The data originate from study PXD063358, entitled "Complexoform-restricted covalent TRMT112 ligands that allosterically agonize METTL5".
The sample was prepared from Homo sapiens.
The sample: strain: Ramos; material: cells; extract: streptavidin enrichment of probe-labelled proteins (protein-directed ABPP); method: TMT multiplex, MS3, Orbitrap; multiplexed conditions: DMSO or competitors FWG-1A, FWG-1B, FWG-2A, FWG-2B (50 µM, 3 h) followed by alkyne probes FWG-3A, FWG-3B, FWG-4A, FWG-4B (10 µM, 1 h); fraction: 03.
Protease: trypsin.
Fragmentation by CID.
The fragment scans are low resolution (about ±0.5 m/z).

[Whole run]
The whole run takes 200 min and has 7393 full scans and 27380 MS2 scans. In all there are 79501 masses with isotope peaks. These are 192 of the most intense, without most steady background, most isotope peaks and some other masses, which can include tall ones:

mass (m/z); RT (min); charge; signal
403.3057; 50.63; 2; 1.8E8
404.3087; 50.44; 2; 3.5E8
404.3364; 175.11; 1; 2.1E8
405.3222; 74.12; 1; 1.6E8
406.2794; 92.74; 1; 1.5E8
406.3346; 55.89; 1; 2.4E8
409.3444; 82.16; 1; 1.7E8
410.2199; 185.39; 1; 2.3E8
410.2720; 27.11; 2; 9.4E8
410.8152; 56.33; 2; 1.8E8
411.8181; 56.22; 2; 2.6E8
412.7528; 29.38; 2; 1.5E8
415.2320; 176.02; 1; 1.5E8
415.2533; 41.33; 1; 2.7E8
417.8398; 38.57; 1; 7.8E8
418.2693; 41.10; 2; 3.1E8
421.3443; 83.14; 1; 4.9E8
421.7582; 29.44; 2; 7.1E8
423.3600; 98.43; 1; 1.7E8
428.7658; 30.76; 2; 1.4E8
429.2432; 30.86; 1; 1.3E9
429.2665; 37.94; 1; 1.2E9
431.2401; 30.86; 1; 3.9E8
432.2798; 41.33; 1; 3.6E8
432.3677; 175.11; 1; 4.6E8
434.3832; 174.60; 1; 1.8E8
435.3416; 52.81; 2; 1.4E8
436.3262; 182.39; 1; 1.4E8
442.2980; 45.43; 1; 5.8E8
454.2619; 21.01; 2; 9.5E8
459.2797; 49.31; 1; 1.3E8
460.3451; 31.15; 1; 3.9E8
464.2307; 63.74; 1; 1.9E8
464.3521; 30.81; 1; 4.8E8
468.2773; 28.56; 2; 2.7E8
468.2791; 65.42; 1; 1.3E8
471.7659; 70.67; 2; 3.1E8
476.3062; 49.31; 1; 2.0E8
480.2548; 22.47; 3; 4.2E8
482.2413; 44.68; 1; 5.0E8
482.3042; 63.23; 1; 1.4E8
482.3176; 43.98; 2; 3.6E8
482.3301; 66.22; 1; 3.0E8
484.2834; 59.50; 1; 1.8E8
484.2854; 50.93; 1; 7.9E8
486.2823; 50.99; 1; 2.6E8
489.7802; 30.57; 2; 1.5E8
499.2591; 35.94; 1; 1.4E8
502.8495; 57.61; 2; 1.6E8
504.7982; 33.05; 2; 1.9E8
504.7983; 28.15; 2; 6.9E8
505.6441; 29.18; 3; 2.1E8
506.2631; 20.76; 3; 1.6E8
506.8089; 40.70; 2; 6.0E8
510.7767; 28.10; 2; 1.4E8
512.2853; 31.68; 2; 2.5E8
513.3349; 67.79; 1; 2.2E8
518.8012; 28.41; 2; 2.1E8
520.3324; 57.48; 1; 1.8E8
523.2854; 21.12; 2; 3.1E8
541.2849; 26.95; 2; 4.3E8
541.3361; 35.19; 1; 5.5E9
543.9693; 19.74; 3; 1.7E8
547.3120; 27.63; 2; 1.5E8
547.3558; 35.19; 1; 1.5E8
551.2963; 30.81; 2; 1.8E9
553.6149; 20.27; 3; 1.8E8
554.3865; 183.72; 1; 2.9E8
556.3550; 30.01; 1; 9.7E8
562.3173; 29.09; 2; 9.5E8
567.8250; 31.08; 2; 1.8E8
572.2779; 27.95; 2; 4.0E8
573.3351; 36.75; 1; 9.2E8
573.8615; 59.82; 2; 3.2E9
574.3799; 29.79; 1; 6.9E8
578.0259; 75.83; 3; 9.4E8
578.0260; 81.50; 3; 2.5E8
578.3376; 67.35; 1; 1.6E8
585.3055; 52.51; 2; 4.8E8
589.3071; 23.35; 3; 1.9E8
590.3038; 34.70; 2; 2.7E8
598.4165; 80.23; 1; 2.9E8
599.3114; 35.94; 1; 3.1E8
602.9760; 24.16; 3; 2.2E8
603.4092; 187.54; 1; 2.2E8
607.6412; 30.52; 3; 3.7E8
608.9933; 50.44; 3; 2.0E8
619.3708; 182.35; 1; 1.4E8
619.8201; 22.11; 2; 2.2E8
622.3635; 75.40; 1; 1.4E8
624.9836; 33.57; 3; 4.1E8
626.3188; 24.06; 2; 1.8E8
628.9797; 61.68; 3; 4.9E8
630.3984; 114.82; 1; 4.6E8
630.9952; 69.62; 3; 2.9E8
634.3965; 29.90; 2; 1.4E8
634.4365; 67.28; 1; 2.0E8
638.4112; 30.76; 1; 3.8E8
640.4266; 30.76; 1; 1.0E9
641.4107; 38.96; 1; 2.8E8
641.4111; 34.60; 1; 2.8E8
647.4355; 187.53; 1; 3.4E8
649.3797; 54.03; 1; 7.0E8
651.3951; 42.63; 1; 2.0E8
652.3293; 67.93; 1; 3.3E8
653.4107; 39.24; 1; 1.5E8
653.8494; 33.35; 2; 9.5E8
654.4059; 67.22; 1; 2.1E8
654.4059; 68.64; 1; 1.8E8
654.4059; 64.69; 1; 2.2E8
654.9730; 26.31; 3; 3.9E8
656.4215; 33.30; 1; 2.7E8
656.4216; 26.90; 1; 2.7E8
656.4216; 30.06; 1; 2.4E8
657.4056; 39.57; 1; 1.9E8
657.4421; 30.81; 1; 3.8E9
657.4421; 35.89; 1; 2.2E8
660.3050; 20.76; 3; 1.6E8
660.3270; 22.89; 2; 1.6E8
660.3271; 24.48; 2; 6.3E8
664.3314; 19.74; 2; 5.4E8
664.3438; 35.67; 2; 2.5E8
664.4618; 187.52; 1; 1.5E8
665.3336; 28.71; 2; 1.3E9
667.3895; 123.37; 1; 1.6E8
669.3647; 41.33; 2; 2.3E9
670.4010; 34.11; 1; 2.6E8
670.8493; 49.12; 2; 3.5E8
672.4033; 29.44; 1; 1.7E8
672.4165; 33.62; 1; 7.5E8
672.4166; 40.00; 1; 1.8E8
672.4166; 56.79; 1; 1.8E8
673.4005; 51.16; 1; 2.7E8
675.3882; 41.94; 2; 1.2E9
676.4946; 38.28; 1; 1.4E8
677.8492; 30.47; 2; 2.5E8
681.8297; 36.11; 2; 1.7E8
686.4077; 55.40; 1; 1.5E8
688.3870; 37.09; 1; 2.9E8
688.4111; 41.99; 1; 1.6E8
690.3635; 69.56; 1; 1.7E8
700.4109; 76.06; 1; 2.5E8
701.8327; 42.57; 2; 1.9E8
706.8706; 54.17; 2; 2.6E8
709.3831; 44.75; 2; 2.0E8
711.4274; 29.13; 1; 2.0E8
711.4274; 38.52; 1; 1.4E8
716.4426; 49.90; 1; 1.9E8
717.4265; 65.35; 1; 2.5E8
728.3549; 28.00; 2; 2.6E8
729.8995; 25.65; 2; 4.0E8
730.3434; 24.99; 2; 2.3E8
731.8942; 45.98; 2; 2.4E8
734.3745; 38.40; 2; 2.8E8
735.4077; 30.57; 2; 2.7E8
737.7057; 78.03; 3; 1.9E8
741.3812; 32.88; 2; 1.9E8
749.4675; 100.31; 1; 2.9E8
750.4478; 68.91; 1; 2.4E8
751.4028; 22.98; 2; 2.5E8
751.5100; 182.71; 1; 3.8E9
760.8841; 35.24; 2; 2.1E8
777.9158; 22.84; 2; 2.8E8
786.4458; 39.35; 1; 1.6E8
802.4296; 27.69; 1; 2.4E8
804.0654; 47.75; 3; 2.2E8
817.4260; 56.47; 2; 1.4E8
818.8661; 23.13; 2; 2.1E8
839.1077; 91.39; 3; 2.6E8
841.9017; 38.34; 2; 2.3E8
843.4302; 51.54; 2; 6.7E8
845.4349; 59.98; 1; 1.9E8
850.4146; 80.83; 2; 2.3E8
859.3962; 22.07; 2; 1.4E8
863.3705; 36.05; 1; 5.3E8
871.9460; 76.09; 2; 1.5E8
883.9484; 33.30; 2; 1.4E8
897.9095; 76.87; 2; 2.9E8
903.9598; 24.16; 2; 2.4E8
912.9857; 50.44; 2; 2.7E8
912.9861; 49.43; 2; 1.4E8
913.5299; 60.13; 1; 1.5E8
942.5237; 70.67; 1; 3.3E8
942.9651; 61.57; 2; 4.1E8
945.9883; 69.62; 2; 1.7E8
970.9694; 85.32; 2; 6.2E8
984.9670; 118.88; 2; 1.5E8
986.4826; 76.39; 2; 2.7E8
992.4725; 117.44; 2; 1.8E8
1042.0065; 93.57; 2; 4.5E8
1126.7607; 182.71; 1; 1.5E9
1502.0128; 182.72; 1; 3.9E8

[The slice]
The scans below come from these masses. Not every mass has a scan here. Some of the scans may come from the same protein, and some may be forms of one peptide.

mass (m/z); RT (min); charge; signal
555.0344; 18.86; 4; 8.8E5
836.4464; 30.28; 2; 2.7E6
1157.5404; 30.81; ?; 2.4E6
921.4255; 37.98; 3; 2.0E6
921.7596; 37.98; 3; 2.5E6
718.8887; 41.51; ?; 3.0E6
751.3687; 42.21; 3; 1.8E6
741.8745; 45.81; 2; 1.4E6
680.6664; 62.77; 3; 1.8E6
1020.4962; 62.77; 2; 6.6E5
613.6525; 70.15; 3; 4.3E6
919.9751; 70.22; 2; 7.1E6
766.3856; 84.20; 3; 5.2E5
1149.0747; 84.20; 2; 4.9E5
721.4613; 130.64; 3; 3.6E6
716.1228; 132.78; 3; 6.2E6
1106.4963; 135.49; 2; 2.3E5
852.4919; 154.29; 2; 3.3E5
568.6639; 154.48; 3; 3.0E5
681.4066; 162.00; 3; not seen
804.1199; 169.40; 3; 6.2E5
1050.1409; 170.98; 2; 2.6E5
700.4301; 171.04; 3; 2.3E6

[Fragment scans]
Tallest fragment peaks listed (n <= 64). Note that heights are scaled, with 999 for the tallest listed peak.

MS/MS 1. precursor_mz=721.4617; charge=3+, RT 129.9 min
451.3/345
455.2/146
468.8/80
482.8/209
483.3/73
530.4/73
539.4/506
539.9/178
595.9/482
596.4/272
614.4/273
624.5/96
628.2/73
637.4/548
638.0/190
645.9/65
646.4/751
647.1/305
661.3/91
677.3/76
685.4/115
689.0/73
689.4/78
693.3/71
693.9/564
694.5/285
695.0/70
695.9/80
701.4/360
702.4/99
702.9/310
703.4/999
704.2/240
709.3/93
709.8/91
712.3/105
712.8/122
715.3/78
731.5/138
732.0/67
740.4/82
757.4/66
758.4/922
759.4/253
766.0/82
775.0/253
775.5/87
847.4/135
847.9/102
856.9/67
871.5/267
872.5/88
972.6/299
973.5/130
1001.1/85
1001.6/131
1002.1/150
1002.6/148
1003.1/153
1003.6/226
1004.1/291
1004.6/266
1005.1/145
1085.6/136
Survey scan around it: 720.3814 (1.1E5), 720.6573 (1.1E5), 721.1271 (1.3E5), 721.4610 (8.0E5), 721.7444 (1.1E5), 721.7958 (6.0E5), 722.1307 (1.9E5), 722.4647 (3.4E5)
Fragment ions:
m/z 451.3: y1
m/z 482.8: b3 2+
m/z 539.4: b4 2+
m/z 595.9: b5 2+
m/z 614.4: y2
m/z 637.4: b6-H2O 2+
m/z 646.4: b6 2+
m/z 693.9: b7-H2O 2+
m/z 701.4: y3
m/z 702.4: y3 isotope
m/z 703.4: b7 2+
m/z 731.5: b8 2+
m/z 740.4: y4-H2O
m/z 758.4: y4
m/z 759.4: y4 isotope
m/z 766.0: b9-H2O 2+
m/z 775.0: b9 2+
m/z 871.5: y5
m/z 872.5: y5 isotope
m/z 972.6: y6
m/z 973.5: y6 isotope
m/z 1085.6: y7
Match: [+304.2071]-K[+304.2071]NILLTIGSYK[+304.2071]
Confidence: firm, 99%

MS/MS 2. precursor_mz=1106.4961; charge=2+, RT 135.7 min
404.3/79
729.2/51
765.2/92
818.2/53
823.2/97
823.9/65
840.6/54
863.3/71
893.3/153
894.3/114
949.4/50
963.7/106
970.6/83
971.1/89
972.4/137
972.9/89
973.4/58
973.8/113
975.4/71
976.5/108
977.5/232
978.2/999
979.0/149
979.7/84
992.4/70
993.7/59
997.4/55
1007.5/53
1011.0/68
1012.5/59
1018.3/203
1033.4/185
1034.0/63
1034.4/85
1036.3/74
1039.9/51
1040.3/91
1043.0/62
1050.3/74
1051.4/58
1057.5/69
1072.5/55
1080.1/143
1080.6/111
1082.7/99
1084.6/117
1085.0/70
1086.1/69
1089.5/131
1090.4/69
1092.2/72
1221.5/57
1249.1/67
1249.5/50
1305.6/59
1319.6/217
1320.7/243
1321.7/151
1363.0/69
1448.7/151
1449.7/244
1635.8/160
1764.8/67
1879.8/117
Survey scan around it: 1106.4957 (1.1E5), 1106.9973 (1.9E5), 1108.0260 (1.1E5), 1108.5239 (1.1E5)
Fragment ions:
m/z 404.3: b1
m/z 863.3: b6
m/z 893.3: y6
m/z 975.4: y7-NH3
m/z 976.5: b7
m/z 992.4: y7
m/z 1089.5: y8-H2O
m/z 1090.4: y8-H2O isotope
m/z 1319.6: b10
m/z 1448.7: b11
Match: [+304.2071]-VDASGELEDVEWEDWE
Confidence: good, 90%

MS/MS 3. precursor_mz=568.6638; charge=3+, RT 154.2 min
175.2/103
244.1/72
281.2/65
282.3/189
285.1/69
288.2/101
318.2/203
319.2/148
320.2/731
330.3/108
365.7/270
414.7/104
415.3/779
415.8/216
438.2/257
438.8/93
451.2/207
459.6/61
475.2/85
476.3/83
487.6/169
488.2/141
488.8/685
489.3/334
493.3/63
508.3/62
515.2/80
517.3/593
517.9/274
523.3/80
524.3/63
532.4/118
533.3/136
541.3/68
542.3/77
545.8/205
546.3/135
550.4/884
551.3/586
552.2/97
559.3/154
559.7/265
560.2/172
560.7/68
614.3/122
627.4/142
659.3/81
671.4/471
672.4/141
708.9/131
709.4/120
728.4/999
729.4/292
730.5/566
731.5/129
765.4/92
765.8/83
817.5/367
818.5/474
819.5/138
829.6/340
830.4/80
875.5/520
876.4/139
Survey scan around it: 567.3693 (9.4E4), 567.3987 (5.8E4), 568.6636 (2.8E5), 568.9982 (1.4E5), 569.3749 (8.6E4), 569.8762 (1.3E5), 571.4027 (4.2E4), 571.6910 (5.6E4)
Fragment ions:
m/z 175.2: y1
m/z 288.2: y2
m/z 438.2: y7 2+
m/z 451.2: y3
m/z 488.2: y8 2+
m/z 488.8: b6 2+
m/z 508.3: b7-H2O 2+
m/z 517.3: b7 2+
m/z 523.3: y9 2+
m/z 545.8: b8 2+
m/z 546.3: b2
m/z 614.3: y4
m/z 627.4: b9 2+
m/z 671.4: y5
m/z 672.4: y5 isotope
m/z 708.9: b10 2+
m/z 728.4: y6
m/z 729.4: y6 isotope
m/z 730.5: b4
m/z 731.5: b4 isotope
m/z 765.4: b11 2+
m/z 829.6: b5
m/z 830.4: b5 isotope
m/z 875.5: y7
m/z 876.4: y7 isotope
Match: [+304.2071]-QLLAVFGGYYIR
Confidence: firm, 99%

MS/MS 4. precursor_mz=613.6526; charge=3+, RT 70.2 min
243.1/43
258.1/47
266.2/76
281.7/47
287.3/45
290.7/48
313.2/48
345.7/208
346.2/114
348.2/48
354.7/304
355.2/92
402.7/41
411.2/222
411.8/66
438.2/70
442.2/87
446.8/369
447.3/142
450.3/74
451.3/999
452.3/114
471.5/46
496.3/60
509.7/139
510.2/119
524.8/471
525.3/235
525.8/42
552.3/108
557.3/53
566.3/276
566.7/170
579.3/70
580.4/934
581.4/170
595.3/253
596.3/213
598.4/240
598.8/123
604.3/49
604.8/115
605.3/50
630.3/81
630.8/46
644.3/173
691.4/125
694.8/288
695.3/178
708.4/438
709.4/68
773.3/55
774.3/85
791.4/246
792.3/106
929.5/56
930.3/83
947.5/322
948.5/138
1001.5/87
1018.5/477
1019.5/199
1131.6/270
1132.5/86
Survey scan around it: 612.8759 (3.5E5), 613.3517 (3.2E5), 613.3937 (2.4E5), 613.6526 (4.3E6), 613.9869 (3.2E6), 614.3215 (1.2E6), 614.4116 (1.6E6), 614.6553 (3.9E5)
Fragment ions:
m/z 243.1: b2
m/z 290.7: y2 2+
m/z 354.7: y3 2+
m/z 446.8: y5 2+
m/z 451.3: y1
m/z 452.3: y1 isotope
m/z 496.3: y6 2+
m/z 509.7: b10 2+
m/z 524.8: y7 2+
m/z 557.3: b11-H2O 2+
m/z 566.3: b11 2+
m/z 580.4: y2
m/z 581.4: y2 isotope
m/z 598.4: y8 2+
m/z 630.3: b12 2+
m/z 644.3: b6
m/z 691.4: y3-NH3
m/z 694.8: b13 2+
m/z 708.4: y3
m/z 709.4: y3 isotope
m/z 773.3: b7-H2O
m/z 774.3: b7-NH3
m/z 791.4: b7
m/z 792.3: b7 isotope
m/z 929.5: b9-H2O
m/z 947.5: b9
m/z 948.5: b9 isotope
m/z 1001.5: b10-NH3
m/z 1018.5: b10
m/z 1019.5: b10 isotope
m/z 1131.6: b11
m/z 1132.5: b11 isotope
Match: IEDGNDFGVAIQEK[+304.2071]
Confidence: firm, 99%

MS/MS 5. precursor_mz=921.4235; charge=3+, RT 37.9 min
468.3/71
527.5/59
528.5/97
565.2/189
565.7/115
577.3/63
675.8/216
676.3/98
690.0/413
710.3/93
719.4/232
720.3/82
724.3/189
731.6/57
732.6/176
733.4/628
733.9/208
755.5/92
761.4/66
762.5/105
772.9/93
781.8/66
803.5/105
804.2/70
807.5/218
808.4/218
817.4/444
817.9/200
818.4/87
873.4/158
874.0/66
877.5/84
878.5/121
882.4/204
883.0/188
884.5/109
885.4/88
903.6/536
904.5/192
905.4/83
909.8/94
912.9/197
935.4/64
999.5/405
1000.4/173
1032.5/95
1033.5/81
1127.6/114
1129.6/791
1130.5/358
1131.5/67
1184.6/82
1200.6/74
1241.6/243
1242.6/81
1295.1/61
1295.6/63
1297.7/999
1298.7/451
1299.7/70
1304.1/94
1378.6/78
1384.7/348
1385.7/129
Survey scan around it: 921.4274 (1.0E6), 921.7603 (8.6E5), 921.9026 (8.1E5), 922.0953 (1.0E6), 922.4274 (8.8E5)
Fragment ions:
m/z 577.3: y4
m/z 690.0: b11 2+
m/z 724.3: b12-H2O 2+
m/z 733.4: b12 2+
m/z 755.5: b4
m/z 761.4: y13 2+
m/z 772.9: b13-H2O 2+
m/z 781.8: b13 2+
m/z 807.5: y6
m/z 808.4: b14-H2O 2+
m/z 817.4: b14 2+
m/z 873.4: y17-H2O 2+
m/z 882.4: y17 2+
m/z 884.5: b5
m/z 935.4: y7
m/z 999.5: b6
m/z 1000.4: b6 isotope
m/z 1032.5: y8
m/z 1127.6: b8
m/z 1129.6: y9
m/z 1130.5: y9 isotope
m/z 1184.6: b9
m/z 1200.6: y10
m/z 1241.6: b10
m/z 1242.6: b10 isotope
m/z 1297.7: y11
m/z 1298.7: y11 isotope
m/z 1378.6: b11
m/z 1384.7: y12
m/z 1385.7: y12 isotope
Match: [+304.2071]-YTGEEDGAGGHSPAPPQTEEC[+57.0215]LR
Confidence: firm, 99%

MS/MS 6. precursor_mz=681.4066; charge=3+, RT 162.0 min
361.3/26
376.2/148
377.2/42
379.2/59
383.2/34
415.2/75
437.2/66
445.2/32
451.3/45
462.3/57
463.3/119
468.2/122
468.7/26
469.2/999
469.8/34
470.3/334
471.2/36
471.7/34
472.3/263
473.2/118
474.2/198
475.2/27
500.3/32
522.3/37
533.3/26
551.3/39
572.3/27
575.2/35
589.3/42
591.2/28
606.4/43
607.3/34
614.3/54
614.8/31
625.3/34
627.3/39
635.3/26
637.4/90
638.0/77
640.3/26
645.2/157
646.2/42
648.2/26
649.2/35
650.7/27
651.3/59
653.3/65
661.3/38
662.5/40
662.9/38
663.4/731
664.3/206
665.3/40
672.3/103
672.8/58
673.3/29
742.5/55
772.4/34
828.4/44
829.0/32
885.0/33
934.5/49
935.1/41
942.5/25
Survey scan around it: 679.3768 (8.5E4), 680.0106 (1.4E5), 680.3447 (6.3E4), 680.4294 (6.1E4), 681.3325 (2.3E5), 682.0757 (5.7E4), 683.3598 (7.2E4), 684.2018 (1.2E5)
Fragment ions:
m/z 376.2: a1
m/z 463.3: a2
m/z 742.5: y6
m/z 942.5: b7
Match: [+304.2071]-VSPALGITWANQLLVR
Confidence: good, 90%

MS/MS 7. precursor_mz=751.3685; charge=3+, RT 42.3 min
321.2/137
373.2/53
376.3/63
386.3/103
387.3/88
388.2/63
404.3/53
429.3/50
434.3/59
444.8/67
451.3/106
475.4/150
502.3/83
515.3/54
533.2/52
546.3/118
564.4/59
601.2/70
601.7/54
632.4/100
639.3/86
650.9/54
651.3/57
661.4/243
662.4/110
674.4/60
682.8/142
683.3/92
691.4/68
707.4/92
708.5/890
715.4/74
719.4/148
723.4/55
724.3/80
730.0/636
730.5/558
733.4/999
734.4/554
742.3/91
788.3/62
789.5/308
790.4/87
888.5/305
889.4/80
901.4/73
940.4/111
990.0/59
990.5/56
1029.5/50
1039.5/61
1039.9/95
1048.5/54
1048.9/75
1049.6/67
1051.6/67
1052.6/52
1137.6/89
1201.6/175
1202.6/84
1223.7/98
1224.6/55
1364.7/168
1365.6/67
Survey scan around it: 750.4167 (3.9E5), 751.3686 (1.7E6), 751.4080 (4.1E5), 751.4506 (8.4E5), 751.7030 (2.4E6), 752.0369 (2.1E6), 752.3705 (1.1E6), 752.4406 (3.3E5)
Fragment ions:
m/z 373.2: y3
m/z 376.3: b1
m/z 451.3: y7 2+
m/z 475.4: b2
m/z 502.3: y4
m/z 515.3: y8 2+
m/z 546.3: b3
m/z 601.2: y10 2+
m/z 639.3: y5
m/z 661.4: b4
m/z 662.4: b4 isotope
m/z 682.8: y11 2+
m/z 723.4: y12-H2O 2+
m/z 733.4: b11 2+
m/z 789.5: b5
m/z 790.4: b5 isotope
m/z 888.5: b6
m/z 901.4: y7
m/z 940.4: b14 2+
m/z 990.0: b15 2+
m/z 1029.5: y8
m/z 1039.9: b16 2+
m/z 1051.6: b7
m/z 1052.6: b7 isotope
m/z 1201.6: y10
m/z 1202.6: y10 isotope
m/z 1223.7: b9
m/z 1224.6: b9 isotope
m/z 1364.7: y11
m/z 1365.6: y11 isotope
Match: [+304.2071]-AVADQVYGDQDM[+15.9949]HEVVR
Confidence: firm, 99%

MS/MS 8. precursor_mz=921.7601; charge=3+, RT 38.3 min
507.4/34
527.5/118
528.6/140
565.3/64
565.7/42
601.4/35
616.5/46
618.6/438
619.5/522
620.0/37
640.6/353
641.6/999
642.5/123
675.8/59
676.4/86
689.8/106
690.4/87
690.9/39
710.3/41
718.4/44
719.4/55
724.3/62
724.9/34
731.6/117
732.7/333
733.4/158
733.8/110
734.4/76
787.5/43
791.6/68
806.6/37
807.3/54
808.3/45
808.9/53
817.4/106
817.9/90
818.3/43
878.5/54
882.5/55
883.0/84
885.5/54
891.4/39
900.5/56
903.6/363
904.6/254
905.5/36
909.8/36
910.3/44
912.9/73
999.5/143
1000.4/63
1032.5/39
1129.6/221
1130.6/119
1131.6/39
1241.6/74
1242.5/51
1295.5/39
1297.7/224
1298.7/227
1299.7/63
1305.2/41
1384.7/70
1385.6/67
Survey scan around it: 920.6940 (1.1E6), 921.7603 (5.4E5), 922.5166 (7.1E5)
Fragment ions:
m/z 640.6: y11-H2O 2+
m/z 689.8: b11 2+
m/z 733.4: b12 2+
m/z 807.3: y6
m/z 817.4: b14 2+
m/z 882.5: y17 2+
m/z 999.5: b6
m/z 1000.4: b6 isotope
m/z 1032.5: y8
m/z 1129.6: y9
m/z 1130.6: y9 isotope
m/z 1241.6: b10
m/z 1242.5: b10 isotope
m/z 1297.7: y11
m/z 1298.7: y11 isotope
m/z 1384.7: y12
m/z 1385.6: y12 isotope
Match: [+304.2071]-YTGEEDGAGGHSPAPPQTEEC[+57.0215]LR at M+1
Confidence: good, 90%

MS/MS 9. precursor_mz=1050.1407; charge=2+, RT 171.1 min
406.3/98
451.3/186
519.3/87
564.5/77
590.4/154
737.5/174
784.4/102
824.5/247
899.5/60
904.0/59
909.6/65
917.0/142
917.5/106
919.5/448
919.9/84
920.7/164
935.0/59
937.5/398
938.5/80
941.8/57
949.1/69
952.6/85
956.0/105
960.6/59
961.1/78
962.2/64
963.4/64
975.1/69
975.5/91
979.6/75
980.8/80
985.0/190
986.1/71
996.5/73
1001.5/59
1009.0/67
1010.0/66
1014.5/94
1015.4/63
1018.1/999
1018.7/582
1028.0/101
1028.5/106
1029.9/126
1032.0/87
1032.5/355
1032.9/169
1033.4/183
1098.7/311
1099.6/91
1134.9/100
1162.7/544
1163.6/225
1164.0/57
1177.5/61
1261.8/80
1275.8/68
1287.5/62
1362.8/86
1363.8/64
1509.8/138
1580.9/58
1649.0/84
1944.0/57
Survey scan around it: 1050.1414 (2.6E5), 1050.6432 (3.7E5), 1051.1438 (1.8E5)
Fragment ions:
m/z 406.3: b1
m/z 451.3: y1
m/z 519.3: b2
m/z 564.5: y2
m/z 590.4: b3
m/z 737.5: b4
m/z 824.5: b5
m/z 909.6: a6
m/z 919.5: b6-H2O
m/z 937.5: b6
m/z 938.5: b6 isotope
m/z 952.6: y5
m/z 1162.7: y7
m/z 1163.6: y7 isotope
m/z 1275.8: y8
m/z 1362.8: y9
m/z 1363.8: y9 isotope
m/z 1509.8: y10
m/z 1580.9: y11
m/z 1649.0: b12
Match: [+304.2071]-TLAFSIPILM[+15.9949]QLK[+304.2071]
Confidence: firm, 99%

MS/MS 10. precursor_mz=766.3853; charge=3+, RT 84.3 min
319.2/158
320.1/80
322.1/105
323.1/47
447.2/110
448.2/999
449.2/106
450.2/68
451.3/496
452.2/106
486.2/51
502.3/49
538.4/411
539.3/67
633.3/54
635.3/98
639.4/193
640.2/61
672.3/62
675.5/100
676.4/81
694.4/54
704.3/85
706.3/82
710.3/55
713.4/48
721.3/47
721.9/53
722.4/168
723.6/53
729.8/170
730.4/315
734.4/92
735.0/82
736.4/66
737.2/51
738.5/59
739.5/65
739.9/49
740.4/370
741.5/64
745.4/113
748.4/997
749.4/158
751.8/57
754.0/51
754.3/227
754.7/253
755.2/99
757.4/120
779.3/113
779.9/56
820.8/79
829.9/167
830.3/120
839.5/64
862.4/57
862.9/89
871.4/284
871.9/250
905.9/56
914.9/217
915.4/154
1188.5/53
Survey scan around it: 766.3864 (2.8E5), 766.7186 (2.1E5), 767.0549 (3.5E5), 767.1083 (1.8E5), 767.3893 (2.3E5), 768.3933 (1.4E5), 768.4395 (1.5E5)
Fragment ions:
m/z 451.3: y1
m/z 452.2: y1 isotope
m/z 486.2: b4
m/z 538.4: y2
m/z 539.3: y2 isotope
m/z 639.4: y3
m/z 694.4: b12 2+
m/z 722.4: y4-H2O
m/z 729.8: b13 2+
m/z 740.4: y4
m/z 741.5: y4 isotope
m/z 779.3: b14 2+
m/z 829.9: b15 2+
m/z 839.5: y5
m/z 871.4: b16-H2O 2+
m/z 914.9: b17-H2O 2+
m/z 1188.5: b10
Match: WEAVDESELEAQAVTTSK[+304.2071]
Confidence: firm, 99%

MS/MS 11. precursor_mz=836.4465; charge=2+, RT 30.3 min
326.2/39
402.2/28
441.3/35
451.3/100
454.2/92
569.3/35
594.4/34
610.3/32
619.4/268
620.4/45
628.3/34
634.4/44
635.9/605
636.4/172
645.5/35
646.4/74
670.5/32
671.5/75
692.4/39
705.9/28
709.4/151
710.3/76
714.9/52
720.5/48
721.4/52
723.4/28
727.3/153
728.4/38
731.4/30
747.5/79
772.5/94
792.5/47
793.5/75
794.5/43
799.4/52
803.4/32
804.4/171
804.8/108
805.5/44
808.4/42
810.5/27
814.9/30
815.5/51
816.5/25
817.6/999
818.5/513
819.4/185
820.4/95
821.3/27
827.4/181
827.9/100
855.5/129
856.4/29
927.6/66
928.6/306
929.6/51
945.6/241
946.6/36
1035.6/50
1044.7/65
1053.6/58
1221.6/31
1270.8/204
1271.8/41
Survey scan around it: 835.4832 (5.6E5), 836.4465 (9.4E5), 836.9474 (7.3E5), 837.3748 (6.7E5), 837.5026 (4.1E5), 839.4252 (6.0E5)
Fragment ions:
m/z 402.2: b4
m/z 451.3: y1
m/z 610.3: b6-H2O
m/z 619.4: y3
m/z 620.4: y3 isotope
m/z 628.3: b6
m/z 635.9: y9 2+
m/z 709.4: b7-H2O
m/z 714.9: y11 2+
m/z 720.5: y4
m/z 727.3: b7
m/z 728.4: b7 isotope
m/z 817.6: y5
m/z 818.5: y5 isotope
m/z 855.5: b8
m/z 856.4: b8 isotope
m/z 927.6: y6-H2O
m/z 928.6: y6-NH3
m/z 929.6: y6-NH3 isotope
m/z 945.6: y6
m/z 946.6: y6 isotope
m/z 1035.6: b10-H2O
m/z 1044.7: y7
m/z 1053.6: b10
m/z 1221.6: b12
m/z 1270.8: y9
m/z 1271.8: y9 isotope
Match: DQGTPEVQPTPAK[+304.2071]
Confidence: firm, 99%

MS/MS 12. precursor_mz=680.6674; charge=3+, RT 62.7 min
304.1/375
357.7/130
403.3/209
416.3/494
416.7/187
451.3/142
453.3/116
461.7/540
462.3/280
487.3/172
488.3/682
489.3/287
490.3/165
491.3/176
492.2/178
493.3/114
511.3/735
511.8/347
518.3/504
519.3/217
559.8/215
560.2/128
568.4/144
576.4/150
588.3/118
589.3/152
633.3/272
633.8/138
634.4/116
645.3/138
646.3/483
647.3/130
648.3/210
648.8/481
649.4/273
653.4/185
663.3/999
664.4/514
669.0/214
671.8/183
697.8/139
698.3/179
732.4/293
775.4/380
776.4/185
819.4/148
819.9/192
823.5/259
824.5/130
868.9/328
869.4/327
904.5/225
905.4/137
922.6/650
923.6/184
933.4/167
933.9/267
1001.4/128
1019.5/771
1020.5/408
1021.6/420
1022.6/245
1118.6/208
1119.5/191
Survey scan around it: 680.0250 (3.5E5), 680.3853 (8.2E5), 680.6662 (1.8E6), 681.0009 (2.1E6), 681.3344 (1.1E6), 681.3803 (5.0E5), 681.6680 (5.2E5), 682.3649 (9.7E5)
Fragment ions:
m/z 304.1: y2
m/z 403.3: y3
m/z 511.3: b7 2+
m/z 518.3: y4
m/z 519.3: y4 isotope
m/z 559.8: y9 2+ or b8-H2O 2+
m/z 576.4: b3
m/z 633.3: b9 2+
m/z 646.3: y5
m/z 647.3: y5 isotope
m/z 663.3: b4
m/z 664.4: b4 isotope
m/z 697.8: b10 2+
m/z 775.4: y6
m/z 819.4: b12 2+
m/z 823.5: b5
m/z 824.5: b5 isotope
m/z 868.9: b13 2+
m/z 904.5: y7 or b6-H2O
m/z 922.6: b6
m/z 923.6: b6 isotope
m/z 933.9: b14 2+
m/z 1019.5: y8
m/z 1020.5: y8 isotope
m/z 1021.6: b7
m/z 1022.6: b7 isotope
m/z 1118.6: y9 or b8-H2O
Match: [+304.2071]-ALSSC[+57.0215]VVDEEQDVER
Confidence: firm, 99%

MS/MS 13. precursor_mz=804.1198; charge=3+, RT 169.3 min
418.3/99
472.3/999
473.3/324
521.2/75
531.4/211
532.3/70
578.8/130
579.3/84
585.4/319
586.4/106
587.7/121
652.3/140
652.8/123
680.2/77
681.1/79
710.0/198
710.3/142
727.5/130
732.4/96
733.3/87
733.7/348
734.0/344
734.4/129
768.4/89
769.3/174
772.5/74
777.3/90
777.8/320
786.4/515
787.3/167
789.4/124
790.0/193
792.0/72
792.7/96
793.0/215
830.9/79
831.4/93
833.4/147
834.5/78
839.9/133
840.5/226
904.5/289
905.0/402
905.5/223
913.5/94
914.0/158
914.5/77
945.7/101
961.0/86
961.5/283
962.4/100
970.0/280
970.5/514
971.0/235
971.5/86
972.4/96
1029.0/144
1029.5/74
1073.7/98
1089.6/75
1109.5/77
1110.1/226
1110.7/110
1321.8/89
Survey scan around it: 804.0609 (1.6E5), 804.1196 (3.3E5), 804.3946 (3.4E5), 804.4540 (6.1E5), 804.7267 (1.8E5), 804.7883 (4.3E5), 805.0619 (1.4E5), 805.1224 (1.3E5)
Fragment ions:
m/z 418.3: b1
m/z 472.3: y4
m/z 473.3: y4 isotope
m/z 531.4: b2
m/z 532.3: b2 isotope
m/z 585.4: y5
m/z 586.4: y5 isotope
m/z 652.3: b9-H2O 2+
m/z 727.5: b4
m/z 732.4: y6
m/z 733.7: y12 2+
m/z 789.4: b11 2+
m/z 830.9: b12-H2O 2+
m/z 833.4: y7
m/z 834.5: y7 isotope
m/z 839.9: b12 2+
m/z 904.5: b13-H2O 2+
m/z 914.0: b13 2+
m/z 945.7: b6
m/z 961.5: y8
m/z 962.4: y8 isotope
m/z 970.5: b14 2+
m/z 1073.7: b7
m/z 1089.6: y9
m/z 1109.5: b17-H2O 2+
m/z 1321.8: b9
Match: [+304.2071]-LLPVFAQTFQQTM[+15.9949]LPSIR
Confidence: firm, 99%

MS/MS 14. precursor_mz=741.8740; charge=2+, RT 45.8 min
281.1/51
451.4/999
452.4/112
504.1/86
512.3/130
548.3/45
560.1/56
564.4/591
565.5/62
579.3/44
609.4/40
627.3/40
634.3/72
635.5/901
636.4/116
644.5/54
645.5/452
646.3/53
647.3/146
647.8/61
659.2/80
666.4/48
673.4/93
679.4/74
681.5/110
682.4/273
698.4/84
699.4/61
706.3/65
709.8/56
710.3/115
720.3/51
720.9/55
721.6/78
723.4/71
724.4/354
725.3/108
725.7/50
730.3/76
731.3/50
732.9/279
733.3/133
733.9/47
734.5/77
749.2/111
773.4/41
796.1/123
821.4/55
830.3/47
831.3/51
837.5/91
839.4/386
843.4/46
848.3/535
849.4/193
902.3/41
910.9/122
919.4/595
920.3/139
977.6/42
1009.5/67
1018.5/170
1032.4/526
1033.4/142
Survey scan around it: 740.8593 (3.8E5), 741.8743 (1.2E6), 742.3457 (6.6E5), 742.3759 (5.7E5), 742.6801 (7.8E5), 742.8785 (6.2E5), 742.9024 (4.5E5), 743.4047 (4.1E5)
Fragment ions:
m/z 451.4: y1
m/z 452.4: y1 isotope
m/z 564.4: y2
m/z 565.5: y2 isotope
m/z 634.3: b5
m/z 635.5: y3
m/z 636.4: y3 isotope
m/z 647.3: y9 2+
m/z 732.9: precursor-H2O 2+
m/z 734.5: y4
m/z 749.2: b6
m/z 830.3: b7-H2O
m/z 831.3: b7-NH3
m/z 848.3: b7
m/z 849.4: b7 isotope
m/z 902.3: b8-NH3
m/z 919.4: b8
m/z 920.3: b8 isotope
m/z 977.6: y6
m/z 1032.4: b9
m/z 1033.4: b9 isotope
Match: [+42.0106]-M[+15.9949]NSDQDVALK[+304.2071]
Confidence: firm, 99%

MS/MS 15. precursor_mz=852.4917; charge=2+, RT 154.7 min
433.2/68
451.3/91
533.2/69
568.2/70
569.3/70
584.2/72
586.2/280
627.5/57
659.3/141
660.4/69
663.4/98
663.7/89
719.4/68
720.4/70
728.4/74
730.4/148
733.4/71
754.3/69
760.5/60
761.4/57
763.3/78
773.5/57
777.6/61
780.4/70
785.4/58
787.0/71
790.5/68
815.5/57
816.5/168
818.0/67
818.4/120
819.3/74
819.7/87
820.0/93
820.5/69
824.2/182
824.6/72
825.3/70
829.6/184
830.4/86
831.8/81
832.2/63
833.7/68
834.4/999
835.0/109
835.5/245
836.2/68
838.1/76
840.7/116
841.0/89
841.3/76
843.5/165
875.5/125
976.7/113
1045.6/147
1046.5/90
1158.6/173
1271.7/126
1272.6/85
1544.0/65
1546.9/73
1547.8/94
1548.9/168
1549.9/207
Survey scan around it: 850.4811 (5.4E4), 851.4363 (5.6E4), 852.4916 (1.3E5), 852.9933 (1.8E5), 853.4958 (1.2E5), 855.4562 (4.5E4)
Same neutral mass as scan 3, in a different charge state and at about the same time. Recurring here: scan 3's b4, b5, y3, y6 and y7.
Fragment ions:
m/z 451.3: y3
m/z 659.3: b3
m/z 660.4: b3 isotope
m/z 728.4: y6
m/z 730.4: b4
m/z 829.6: b5
m/z 843.5: precursor-H2O 2+
m/z 875.5: y7
m/z 976.7: b6
m/z 1045.6: y9
m/z 1046.5: y9 isotope
m/z 1158.6: y10
m/z 1271.7: y11
m/z 1272.6: y11 isotope
Match: [+304.2071]-QLLAVFGGYYIR
Confidence: firm, 99%

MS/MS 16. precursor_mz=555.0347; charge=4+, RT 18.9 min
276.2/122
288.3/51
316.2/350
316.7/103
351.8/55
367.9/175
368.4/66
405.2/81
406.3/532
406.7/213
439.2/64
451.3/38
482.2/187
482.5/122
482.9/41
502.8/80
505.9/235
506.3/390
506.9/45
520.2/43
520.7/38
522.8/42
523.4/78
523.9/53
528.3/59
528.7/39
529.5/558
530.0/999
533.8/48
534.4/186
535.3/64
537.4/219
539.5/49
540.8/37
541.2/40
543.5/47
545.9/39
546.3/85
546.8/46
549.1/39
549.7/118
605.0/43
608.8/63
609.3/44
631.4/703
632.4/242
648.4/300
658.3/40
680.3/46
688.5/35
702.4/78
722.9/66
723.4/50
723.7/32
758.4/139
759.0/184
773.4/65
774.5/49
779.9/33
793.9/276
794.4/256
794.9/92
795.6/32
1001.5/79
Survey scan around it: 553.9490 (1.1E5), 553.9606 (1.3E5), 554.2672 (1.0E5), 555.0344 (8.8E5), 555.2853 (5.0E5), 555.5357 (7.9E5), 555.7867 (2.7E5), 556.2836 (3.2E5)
Fragment ions:
m/z 276.2: y2
m/z 316.2: y5 2+
m/z 405.2: y3
m/z 406.3: b8 3+
m/z 482.5: b10 3+
m/z 506.3: b11 3+
m/z 530.0: b12 3+
m/z 534.4: y4
m/z 535.3: y4 isotope
m/z 608.8: b8 2+
m/z 631.4: y5
m/z 632.4: y5 isotope
m/z 648.4: b15 3+
m/z 702.4: y6
m/z 722.9: b10 2+
m/z 758.4: b11 2+
m/z 773.4: y7
m/z 793.9: b12 2+
m/z 1001.5: y9
Match: [+304.2071]-GRRPSQDDVEAAPEETR
Confidence: firm, 99%

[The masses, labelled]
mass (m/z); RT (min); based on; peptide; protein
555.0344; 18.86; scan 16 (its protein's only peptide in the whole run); [+304.2071]-GRRPSQDDVEAAPEETR; RECQL4 (rests on one peptide)
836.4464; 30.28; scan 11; DQGTPEVQPTPAK[+304.2071]; RECQL5
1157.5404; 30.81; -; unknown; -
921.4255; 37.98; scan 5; [+304.2071]-YTGEEDGAGGHSPAPPQTEEC[+57.0215]LR; RECQL5
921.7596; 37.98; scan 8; [+304.2071]-YTGEEDGAGGHSPAPPQTEEC[+57.0215]LR at M+1; RECQL5
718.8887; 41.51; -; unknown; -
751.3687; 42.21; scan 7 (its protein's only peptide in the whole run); [+304.2071]-AVADQVYGDQDM[+15.9949]HEVVR; OTUD5 (rests on one peptide)
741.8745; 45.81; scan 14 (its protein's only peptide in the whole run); [+42.0106]-M[+15.9949]NSDQDVALK[+304.2071]; USP6NL (rests on one peptide)
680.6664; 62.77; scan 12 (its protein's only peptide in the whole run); [+304.2071]-ALSSC[+57.0215]VVDEEQDVER; RAD54L (rests on one peptide)
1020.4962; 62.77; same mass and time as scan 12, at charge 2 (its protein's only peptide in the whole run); [+304.2071]-ALSSC[+57.0215]VVDEEQDVER; RAD54L (rests on one peptide)
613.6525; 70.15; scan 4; IEDGNDFGVAIQEK[+304.2071]; PSME2
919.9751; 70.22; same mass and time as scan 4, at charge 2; IEDGNDFGVAIQEK[+304.2071]; PSME2
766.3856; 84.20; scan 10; WEAVDESELEAQAVTTSK[+304.2071]; U2SURP
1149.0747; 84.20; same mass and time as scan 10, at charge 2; WEAVDESELEAQAVTTSK[+304.2071]; U2SURP
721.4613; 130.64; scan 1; [+304.2071]-K[+304.2071]NILLTIGSYK[+304.2071]; CAD
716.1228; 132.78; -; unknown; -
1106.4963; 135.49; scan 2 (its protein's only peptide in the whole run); [+304.2071]-VDASGELEDVEWEDWE; BSDC1 (rests on one peptide)
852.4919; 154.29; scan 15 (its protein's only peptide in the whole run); [+304.2071]-QLLAVFGGYYIR; TMEM268 (rests on one peptide)
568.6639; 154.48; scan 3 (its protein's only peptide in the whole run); [+304.2071]-QLLAVFGGYYIR; TMEM268 (rests on one peptide)
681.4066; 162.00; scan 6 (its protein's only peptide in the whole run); [+304.2071]-VSPALGITWANQLLVR; XRCC3 (rests on one peptide)
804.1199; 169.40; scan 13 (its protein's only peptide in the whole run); [+304.2071]-LLPVFAQTFQQTM[+15.9949]LPSIR; HECTD1 (rests on one peptide)
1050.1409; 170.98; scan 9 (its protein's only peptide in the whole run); [+304.2071]-TLAFSIPILM[+15.9949]QLK[+304.2071]; DDX52 (rests on one peptide)
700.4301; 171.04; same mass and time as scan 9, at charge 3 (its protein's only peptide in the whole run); [+304.2071]-TLAFSIPILM[+15.9949]QLK[+304.2071]; DDX52 (rests on one peptide)

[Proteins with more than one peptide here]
- Scans 5, 8 and 11: 2 peptides of ATP-dependent DNA helicase Q5 (RECQL5, O94762). These scans cover residues 804-826 and 836-848 of its 991 residues.